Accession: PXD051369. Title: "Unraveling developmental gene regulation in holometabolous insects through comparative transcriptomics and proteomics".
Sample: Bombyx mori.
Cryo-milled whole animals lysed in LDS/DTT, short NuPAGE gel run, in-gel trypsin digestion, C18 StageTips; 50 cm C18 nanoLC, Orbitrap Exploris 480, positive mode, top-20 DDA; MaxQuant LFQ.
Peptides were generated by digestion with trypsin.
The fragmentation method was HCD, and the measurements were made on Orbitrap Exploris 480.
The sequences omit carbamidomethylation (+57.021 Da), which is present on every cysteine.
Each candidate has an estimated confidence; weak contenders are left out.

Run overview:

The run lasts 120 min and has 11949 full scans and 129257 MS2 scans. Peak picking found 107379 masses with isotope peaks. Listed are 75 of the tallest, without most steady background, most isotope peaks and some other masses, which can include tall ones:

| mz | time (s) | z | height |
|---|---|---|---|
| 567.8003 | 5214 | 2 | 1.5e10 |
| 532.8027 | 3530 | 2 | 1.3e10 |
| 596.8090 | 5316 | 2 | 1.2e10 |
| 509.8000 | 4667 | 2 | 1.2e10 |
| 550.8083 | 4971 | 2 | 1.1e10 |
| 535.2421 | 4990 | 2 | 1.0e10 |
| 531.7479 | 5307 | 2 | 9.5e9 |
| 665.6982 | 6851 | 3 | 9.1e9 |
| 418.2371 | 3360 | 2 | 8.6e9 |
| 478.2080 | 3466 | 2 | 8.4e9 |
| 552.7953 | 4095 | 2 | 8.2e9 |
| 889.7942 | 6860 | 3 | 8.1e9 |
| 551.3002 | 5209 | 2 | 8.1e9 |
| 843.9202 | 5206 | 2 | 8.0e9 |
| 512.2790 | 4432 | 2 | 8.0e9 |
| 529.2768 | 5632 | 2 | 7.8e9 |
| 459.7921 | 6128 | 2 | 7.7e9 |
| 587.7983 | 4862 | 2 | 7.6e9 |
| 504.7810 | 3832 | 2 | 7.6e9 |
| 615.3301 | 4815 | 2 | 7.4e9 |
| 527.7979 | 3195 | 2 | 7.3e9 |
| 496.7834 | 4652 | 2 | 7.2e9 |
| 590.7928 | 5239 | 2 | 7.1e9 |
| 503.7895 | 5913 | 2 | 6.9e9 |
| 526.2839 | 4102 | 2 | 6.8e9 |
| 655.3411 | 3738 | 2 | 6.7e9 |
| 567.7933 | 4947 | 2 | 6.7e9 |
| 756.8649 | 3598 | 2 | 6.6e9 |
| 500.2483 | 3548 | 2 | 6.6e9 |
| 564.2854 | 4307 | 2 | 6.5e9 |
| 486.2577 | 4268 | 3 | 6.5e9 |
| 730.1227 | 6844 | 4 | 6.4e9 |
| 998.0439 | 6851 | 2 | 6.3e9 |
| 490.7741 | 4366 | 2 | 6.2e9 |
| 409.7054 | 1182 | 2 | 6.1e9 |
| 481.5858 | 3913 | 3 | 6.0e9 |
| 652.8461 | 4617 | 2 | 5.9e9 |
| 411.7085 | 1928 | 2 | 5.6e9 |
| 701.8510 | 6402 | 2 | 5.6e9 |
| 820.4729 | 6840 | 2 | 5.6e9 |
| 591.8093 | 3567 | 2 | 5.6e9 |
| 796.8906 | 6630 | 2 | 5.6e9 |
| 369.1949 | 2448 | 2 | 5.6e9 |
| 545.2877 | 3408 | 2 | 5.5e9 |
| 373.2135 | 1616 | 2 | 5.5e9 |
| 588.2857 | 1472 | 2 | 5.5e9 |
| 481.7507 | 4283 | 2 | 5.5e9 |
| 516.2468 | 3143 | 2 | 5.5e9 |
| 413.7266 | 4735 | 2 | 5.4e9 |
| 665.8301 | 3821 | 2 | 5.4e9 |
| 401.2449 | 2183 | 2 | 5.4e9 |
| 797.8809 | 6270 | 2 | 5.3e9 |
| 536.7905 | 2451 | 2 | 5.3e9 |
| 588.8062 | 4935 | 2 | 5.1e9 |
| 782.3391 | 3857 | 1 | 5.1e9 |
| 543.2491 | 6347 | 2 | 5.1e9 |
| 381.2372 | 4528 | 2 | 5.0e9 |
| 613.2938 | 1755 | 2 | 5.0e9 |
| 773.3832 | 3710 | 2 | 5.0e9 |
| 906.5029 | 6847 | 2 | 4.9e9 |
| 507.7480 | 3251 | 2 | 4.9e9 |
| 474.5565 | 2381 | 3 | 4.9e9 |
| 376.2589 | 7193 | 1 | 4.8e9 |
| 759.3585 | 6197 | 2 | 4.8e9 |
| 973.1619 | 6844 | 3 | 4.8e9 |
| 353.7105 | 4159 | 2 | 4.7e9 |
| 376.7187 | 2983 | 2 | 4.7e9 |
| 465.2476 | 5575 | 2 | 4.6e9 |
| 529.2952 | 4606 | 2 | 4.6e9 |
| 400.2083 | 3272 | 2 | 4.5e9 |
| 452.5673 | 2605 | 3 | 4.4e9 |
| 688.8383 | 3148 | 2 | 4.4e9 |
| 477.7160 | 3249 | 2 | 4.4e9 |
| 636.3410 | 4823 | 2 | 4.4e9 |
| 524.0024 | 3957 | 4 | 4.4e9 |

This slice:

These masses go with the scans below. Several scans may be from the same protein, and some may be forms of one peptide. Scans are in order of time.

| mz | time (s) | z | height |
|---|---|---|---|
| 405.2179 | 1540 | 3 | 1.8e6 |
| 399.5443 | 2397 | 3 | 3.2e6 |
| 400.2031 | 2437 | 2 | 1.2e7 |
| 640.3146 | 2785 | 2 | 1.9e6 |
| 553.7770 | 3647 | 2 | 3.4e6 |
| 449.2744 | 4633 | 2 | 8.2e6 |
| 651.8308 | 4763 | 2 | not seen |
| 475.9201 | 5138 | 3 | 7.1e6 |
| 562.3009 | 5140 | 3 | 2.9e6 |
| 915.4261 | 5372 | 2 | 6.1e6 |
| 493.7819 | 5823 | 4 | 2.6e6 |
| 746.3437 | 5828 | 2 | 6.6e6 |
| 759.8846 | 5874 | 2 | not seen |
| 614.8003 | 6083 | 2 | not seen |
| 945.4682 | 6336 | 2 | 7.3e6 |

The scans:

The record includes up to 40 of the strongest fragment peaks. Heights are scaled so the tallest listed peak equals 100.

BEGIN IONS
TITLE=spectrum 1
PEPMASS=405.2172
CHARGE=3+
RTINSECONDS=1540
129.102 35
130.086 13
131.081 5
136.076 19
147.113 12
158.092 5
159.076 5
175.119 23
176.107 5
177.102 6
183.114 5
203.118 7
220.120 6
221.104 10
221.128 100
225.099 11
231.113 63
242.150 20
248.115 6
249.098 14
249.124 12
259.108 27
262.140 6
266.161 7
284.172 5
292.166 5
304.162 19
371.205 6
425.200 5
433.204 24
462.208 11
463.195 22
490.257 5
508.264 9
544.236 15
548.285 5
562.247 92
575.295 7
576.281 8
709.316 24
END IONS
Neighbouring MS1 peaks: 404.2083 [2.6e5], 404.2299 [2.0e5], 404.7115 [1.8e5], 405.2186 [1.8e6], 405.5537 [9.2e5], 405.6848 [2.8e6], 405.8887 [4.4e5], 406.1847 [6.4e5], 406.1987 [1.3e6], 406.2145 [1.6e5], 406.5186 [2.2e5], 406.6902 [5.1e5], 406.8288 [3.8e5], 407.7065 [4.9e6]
Top candidate: QHVDLIHSHK
Conf.: fairly confident, 90%
Protein: NIPSNAP domain-containing protein (A0A8R2M2P3)
Fragment matches:
147.113  y1
284.172  y2
371.205  y3
508.264  y4
129.102  y1-18
130.086  y1-17
266.161  y2-18
177.102  y3-18^2+
490.257  y4-18
248.115  b2-18
249.098  b2-17
462.208  b4-18
463.195  b4-17
575.295  b5-18
576.281  b5-17

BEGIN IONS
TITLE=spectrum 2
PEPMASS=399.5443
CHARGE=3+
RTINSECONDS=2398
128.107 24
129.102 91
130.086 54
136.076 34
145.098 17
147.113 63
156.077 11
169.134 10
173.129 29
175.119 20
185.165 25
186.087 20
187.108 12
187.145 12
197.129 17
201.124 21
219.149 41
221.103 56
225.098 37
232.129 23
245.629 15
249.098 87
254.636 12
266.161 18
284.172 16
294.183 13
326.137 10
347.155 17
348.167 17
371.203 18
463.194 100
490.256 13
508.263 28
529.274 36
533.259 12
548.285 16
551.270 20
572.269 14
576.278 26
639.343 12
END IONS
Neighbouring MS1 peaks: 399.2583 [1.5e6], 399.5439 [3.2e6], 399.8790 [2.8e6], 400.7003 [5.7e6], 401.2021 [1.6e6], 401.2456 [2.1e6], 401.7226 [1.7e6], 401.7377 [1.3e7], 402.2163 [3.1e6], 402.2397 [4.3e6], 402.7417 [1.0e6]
Compared with scan 1, the neutral mass is about 17.02 Da lighter. Shared peaks include scan 1's y1, y2, y3 and y4.
Top candidate: (-17.03)-QHVDLIHSHK
Conf.: confident, 99%
Protein: NIPSNAP domain-containing protein (A0A8R2M2P3)
Fragment matches:
147.113  y1
284.172  y2
371.203  y3
508.263  y4
254.636  y4^2+
249.098  b2
348.167  b3
463.194  b4
576.278  b5
129.102  y1-18
130.086  y1-17
266.161  y2-18
490.256  y4-18
245.629  y4-18^2+
221.103  a2
548.285  a5
225.098  int. HS

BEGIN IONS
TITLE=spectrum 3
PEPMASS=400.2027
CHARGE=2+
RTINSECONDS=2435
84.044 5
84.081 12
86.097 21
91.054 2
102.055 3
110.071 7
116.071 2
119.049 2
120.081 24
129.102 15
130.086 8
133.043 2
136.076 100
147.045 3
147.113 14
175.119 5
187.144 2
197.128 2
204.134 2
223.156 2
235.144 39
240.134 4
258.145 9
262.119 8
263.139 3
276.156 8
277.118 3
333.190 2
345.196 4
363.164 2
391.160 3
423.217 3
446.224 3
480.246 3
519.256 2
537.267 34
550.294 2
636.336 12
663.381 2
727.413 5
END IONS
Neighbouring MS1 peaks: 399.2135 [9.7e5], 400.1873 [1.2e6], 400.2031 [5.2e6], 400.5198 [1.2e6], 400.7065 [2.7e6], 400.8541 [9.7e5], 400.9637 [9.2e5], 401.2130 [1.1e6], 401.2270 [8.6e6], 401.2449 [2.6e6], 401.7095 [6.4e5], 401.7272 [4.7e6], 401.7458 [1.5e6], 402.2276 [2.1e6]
Top candidate: YVGGFEK
Conf.: confident, 99%
Protein: NIPSNAP domain-containing protein (A0A8R2M2P3)
Fragment matches:
147.113  y1
276.156  y2
480.246  y4
537.267  y5
636.336  y6
263.139  b2
129.102  y1-18
130.086  y1-17
258.145  y2-18
519.256  y5-18
235.144  a2
262.119  int. GGF
277.118  int. FE
391.160  int. GGFE
84.044  imm(E-18)
84.081  imm(K-17)
102.055  imm(E)
120.081  imm(F)
136.076  imm(Y)

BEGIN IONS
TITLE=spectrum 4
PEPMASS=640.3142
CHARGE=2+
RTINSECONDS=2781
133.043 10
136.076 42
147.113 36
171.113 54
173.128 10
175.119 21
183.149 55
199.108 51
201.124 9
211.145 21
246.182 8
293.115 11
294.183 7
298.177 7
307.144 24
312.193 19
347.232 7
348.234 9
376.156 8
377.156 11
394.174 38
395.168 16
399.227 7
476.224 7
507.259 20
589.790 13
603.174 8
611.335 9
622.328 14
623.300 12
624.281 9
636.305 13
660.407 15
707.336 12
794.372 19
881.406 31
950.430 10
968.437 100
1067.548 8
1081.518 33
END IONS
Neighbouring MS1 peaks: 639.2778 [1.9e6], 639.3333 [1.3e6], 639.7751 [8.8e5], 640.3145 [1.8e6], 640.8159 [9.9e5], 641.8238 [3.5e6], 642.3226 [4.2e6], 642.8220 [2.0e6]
Top candidate: TPISSSAELSCK
Conf.: confident, 99%
Protein: Probable ATP-dependent RNA helicase spindle-E (A0A8R2C579)
Fragment matches:
147.113  y1
307.144  y2
394.174  y3
507.259  y4
636.305  y5
707.336  y6
794.372  y7
881.406  y8
968.437  y9
1081.518  y10
589.790  y11^2+
199.108  b2
312.193  b3
399.227  b4
950.430  y9-18
294.183  b3-18
171.113  a2
173.128  int. IS-28
183.149  int. PI-28
201.124  int. IS
211.145  int. PI
298.177  int. PIS
133.043  imm(C(cam))

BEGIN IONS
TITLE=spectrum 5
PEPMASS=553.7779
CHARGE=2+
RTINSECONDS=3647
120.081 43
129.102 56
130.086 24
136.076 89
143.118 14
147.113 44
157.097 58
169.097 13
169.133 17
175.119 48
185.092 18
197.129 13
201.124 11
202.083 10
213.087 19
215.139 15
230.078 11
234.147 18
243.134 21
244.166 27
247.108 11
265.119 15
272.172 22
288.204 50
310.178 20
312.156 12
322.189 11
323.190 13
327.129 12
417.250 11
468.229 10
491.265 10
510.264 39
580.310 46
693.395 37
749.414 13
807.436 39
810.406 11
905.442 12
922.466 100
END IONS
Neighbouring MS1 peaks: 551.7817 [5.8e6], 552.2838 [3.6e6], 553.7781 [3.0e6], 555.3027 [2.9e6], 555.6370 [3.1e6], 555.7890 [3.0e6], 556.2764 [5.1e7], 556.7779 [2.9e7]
Top candidate: SPN(+0.98)NIYEIR
Conf.: confident, 98%
Protein: NIPSNAP domain-containing protein (A0A8R2M2P3)
Fragment matches:
175.119  y1
288.204  y2
417.250  y3
580.310  y4
693.395  y5
807.436  y6
922.466  y7
510.264  y8^2+
185.092  b2
905.442  y7-17
157.097  a2
202.083  int. N(+0.98)N-28
213.087  int. PN(+0.98)
215.139  int. EI-28
230.078  int. N(+0.98)N
243.134  int. EI
327.129  int. PN(+0.98)N
136.076  imm(Y)

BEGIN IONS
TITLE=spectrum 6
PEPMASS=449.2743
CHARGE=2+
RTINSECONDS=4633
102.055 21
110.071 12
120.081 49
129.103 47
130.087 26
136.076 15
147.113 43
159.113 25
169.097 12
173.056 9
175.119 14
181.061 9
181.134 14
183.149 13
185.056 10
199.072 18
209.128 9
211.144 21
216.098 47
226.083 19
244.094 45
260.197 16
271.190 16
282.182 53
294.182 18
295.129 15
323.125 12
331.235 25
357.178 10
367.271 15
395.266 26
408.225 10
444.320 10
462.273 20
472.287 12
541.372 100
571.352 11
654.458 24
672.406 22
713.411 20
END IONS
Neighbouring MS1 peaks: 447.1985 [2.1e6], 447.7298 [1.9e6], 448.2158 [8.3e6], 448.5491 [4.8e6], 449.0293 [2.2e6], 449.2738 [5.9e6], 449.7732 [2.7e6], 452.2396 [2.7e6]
Top candidate: NELPLALK
Conf.: confident, 99%
Protein: Probable ATP-dependent RNA helicase spindle-E (A0A8R2C579)
Fragment matches:
147.113  y1
260.197  y2
331.235  y3
444.320  y4
541.372  y5
271.190  y5^2+
654.458  y6
244.094  b2
357.178  b3
129.103  y1-18
130.087  y1-17
226.083  b2-18
216.098  a2
183.149  int. LP-28
211.144  int. LP
282.182  int. PLA
395.266  int. LPLA
102.055  imm(E)

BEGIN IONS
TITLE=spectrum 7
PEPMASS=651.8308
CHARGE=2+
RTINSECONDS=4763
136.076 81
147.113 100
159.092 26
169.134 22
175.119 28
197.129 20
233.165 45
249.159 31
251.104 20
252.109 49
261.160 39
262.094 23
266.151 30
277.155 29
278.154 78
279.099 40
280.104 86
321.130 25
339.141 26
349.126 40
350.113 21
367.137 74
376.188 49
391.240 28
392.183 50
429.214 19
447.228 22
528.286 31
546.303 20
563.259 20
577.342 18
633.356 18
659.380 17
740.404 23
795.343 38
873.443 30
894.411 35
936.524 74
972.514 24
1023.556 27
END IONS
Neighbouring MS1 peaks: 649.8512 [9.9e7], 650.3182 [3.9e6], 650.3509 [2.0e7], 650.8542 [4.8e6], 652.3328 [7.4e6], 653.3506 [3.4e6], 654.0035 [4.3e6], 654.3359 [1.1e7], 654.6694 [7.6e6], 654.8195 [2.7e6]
Top candidate: QEKGEANTRGGR
Conf.: doubtful, 25%
Runners-up: KYVVDFCLMK [doubtful, 10%]; something else [leaning, 65%]
Fragment matches, taking the likeliest candidate:
175.119  y1
546.303  y5

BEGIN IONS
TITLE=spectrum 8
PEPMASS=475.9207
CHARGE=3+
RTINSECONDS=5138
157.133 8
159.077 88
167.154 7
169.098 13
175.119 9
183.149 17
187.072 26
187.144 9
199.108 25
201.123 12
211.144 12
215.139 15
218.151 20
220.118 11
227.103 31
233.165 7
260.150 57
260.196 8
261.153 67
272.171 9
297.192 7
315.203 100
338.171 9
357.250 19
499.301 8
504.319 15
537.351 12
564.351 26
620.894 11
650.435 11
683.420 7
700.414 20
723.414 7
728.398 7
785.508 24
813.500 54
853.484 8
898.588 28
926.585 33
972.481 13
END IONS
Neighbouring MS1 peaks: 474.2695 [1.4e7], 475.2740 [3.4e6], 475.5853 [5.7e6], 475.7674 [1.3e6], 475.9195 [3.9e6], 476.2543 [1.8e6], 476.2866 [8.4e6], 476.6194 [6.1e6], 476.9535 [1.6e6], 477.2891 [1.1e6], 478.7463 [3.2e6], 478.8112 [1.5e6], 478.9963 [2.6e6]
Top candidate: LPEIDDTHFPLK selected as M+1
Conf.: fairly confident, 85%
Runners-up: something else [doubtful, 15%]
Protein: Probable ATP-dependent RNA helicase spindle-E (A0A8R2C579)
Fragment matches:
260.196  y2
357.250  y3
504.319  y4
972.481  y8
211.144  b2
183.149  a2

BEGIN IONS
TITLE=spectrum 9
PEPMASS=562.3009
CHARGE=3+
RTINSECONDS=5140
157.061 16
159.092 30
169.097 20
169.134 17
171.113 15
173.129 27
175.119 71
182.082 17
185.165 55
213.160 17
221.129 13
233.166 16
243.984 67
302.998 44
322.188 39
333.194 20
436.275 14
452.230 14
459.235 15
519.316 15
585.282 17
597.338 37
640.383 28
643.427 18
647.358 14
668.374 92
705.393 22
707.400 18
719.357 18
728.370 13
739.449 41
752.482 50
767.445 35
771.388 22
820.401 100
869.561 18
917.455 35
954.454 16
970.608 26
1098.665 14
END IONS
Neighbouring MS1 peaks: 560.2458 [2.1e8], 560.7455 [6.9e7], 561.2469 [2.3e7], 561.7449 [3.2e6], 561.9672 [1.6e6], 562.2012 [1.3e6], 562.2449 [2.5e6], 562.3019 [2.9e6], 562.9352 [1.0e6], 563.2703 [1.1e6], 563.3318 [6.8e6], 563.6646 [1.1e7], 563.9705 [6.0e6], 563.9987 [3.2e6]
Top candidate: LRPTEAVPTAWEWK selected as M+1
Conf.: fairly confident, 90%
Protein: Probable ATP-dependent RNA helicase spindle-E (A0A8R2C579)
Fragment matches:
333.194  y2
719.357  y5
820.401  y6
917.455  y7
459.235  y7^2+
597.338  b5
668.374  b6
767.445  b7
175.119  b3-18^2+
640.383  a6
739.449  a7
159.092  imm(W)

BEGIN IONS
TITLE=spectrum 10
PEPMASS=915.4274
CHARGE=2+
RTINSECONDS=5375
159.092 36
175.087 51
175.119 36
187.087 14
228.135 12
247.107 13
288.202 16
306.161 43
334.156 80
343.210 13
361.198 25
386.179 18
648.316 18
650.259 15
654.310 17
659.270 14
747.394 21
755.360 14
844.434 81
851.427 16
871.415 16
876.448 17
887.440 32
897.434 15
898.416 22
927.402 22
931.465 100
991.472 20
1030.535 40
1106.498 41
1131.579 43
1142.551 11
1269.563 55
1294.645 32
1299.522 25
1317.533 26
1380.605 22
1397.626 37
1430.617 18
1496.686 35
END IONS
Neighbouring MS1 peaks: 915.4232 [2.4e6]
Top candidate: FWVQYDDESTAAELR
Conf.: fairly confident, 90%
Protein: Probable ATP-dependent RNA helicase spindle-E (A0A8R2C579)
Fragment matches:
175.119  y1
288.202  y2
747.394  y7
876.448  y8
991.472  y9
1106.498  y10
1269.563  y11
1397.626  y12
1496.686  y13
334.156  b2
1380.605  y12-17
306.161  a2
159.092  imm(W)

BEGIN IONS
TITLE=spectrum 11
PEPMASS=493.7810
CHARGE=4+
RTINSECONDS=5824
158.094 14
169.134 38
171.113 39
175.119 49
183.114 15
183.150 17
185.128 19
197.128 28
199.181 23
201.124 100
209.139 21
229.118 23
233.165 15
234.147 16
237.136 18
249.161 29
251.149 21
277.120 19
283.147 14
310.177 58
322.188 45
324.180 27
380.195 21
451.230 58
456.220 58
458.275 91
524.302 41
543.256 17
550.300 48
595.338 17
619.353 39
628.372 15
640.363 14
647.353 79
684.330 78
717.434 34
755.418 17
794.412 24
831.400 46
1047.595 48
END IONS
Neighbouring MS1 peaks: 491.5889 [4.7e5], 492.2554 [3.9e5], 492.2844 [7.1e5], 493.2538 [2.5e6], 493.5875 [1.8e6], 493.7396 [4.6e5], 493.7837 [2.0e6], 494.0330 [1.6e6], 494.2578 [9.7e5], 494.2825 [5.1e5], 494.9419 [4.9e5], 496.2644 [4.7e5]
Top candidate: AVLYELHVPLELHPVSR
Conf.: fairly confident, 90%
Protein: Probable ATP-dependent RNA helicase spindle-E (A0A8R2C579)
Fragment matches:
175.119  y1
458.275  y4
595.338  y5
1047.595  y9
524.302  y9^2+
171.113  b2
158.094  y1-17
380.195  int. ELH
543.256  int. YELH

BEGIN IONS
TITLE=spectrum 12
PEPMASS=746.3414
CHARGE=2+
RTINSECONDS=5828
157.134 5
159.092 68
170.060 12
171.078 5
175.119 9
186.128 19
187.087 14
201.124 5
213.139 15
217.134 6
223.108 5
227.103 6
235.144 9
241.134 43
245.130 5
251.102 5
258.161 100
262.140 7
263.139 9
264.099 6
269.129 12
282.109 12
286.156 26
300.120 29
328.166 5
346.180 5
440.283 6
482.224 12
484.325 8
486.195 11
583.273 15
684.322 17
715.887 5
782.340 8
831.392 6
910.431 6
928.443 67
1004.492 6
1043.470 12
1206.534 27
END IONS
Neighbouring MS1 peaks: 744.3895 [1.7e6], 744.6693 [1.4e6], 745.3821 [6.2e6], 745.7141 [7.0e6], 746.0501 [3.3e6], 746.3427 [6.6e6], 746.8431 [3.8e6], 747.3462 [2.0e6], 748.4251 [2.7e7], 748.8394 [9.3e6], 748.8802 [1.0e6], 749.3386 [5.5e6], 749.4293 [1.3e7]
Top candidate: WVYDPFTTGYDK
Conf.: confident, 99%
Protein: Sinuous (101743364, A0A8R2QY57)
Fragment matches:
262.140  y2
482.224  y4
583.273  y5
684.322  y6
831.392  y7
928.443  y8
1043.470  y9
1206.534  y10
286.156  b2
910.431  y8-18
258.161  a2
217.134  int. PF-28
235.144  int. VY-28
245.130  int. PF
263.139  int. VY
159.092  imm(W)

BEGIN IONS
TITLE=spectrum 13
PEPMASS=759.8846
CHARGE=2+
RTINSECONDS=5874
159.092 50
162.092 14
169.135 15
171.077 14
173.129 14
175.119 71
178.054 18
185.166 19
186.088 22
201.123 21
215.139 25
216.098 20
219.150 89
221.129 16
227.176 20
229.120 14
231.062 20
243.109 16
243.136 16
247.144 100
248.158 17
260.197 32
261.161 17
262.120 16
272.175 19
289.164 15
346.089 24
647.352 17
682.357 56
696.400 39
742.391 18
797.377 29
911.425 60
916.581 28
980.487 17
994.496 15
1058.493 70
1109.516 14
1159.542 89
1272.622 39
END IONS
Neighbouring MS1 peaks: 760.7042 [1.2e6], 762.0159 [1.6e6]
Top candidate: VFLTFNDGSYLSR
Conf.: confident, 99%
Protein: Probable ATP-dependent RNA helicase spindle-E (A0A8R2C579)
Fragment matches:
175.119  y1
682.357  y6
797.377  y7
911.425  y8
1058.493  y9
1159.542  y10
1272.622  y11
247.144  b2
219.150  a2
173.129  int. LS-28
201.123  int. LS
215.139  int. LT
261.161  int. FL
262.120  int. FN

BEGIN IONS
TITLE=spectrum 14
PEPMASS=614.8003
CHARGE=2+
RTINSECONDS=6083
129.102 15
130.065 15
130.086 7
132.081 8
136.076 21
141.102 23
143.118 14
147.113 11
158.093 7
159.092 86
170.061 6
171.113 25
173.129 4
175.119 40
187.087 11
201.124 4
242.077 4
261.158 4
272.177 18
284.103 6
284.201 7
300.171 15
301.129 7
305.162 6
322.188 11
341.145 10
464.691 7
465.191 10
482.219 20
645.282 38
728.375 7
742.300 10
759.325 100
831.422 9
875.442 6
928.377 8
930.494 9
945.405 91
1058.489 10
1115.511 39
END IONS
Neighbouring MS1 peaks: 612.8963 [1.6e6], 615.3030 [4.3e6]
Top candidate: LGLWNYCFR
Conf.: confident, 99%
Protein: Sinuous (101743364, A0A8R2QY57)
Fragment matches:
175.119  y1
322.188  y2
482.219  y3
645.282  y4
759.325  y5
945.405  y6
1058.489  y7
1115.511  y8
171.113  b2
158.093  y1-17
305.162  y2-17
465.191  y3-17
742.300  y5-17
928.377  y6-17
464.691  y6-17^2+
143.118  a2
272.177  int. LW-28
300.171  int. LW
301.129  int. WN
136.076  imm(Y)
159.092  imm(W)

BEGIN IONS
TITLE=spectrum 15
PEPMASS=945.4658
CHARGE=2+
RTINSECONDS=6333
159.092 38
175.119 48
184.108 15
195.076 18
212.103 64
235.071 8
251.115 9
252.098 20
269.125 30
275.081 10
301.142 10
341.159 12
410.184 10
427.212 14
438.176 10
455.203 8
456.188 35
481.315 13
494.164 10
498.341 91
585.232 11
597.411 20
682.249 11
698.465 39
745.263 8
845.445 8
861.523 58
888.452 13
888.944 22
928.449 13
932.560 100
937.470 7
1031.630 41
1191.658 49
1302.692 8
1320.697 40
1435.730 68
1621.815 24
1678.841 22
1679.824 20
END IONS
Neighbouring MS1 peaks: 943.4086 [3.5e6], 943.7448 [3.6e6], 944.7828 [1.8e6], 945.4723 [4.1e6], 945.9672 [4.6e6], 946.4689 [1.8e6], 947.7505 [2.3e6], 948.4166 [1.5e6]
Top candidate: NPGWDECVAYTVPLIR
Conf.: confident, 99%
Protein: NIPSNAP domain-containing protein (A0A8R2M2P3)
Fragment matches:
175.119  y1
498.341  y4
597.411  y5
698.465  y6
861.523  y7
932.560  y8
1031.630  y9
1191.658  y10
1320.697  y11
1435.730  y12
1621.815  y13
1678.841  y14
888.452  y15^2+
212.103  b2
269.125  b3
455.203  b4
481.315  y4-17
1302.692  y11-18
195.076  b2-17
251.115  b3-18
252.098  b3-17
438.176  b4-17
682.249  b6-17
184.108  a2
427.212  a4
341.159  int. PGW
456.188  int. PGWD
585.232  int. PGWDE
745.263  int. PGWDEC
159.092  imm(W)

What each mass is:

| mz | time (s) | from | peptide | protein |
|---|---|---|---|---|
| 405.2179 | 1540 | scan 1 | QHVDLIHSHK | NIPSNAP domain-containing protein (A0A8R2M2P3) |
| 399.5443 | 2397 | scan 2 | (-17.03)-QHVDLIHSHK | NIPSNAP domain-containing protein (A0A8R2M2P3) |
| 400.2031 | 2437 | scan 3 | YVGGFEK | NIPSNAP domain-containing protein (A0A8R2M2P3) |
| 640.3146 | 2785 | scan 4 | TPISSSAELSCK | Probable ATP-dependent RNA helicase spindle-E (A0A8R2C579) |
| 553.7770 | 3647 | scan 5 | SPN(+0.98)NIYEIR | NIPSNAP domain-containing protein (A0A8R2M2P3) |
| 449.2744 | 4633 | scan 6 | NELPLALK | Probable ATP-dependent RNA helicase spindle-E (A0A8R2C579) |
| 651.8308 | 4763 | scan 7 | QEKGEANTRGGR (only a guess) | - |
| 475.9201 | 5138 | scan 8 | LPEIDDTHFPLK selected as M+1 | Probable ATP-dependent RNA helicase spindle-E (A0A8R2C579) |
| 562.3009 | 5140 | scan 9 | LRPTEAVPTAWEWK selected as M+1 | Probable ATP-dependent RNA helicase spindle-E (A0A8R2C579) |
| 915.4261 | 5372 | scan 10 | FWVQYDDESTAAELR | Probable ATP-dependent RNA helicase spindle-E (A0A8R2C579) |
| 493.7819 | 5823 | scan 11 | AVLYELHVPLELHPVSR | Probable ATP-dependent RNA helicase spindle-E (A0A8R2C579) |
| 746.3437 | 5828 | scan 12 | WVYDPFTTGYDK | Sinuous (A0A8R2QY57) |
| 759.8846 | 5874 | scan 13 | VFLTFNDGSYLSR | Probable ATP-dependent RNA helicase spindle-E (A0A8R2C579) |
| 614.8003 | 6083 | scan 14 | LGLWNYCFR | Sinuous (A0A8R2QY57) |
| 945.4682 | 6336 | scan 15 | NPGWDECVAYTVPLIR | NIPSNAP domain-containing protein (A0A8R2M2P3) |

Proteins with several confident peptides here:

- Scans 1, 2, 3, 5 and 15: 4 peptides of NIPSNAP domain-containing protein (A0A8R2M2P3). These scans cover residues 81-90, 117-123, 169-177 and 242-257 of its 273 residues.
- Scans 4, 6, 8, 9, 10, 11 and 13: 7 peptides of Probable ATP-dependent RNA helicase spindle-E (A0A8R2C579). These scans cover residues 735-742, 821-833, 898-909, 919-933, 1331-1344, 1363-1379 and 1399-1410 of its 1443 residues.
- Scans 12 and 14: 2 peptides of Sinuous (101743364, A0A8R2QY57). These scans cover residues 46-54 and 73-84 of its 222 residues.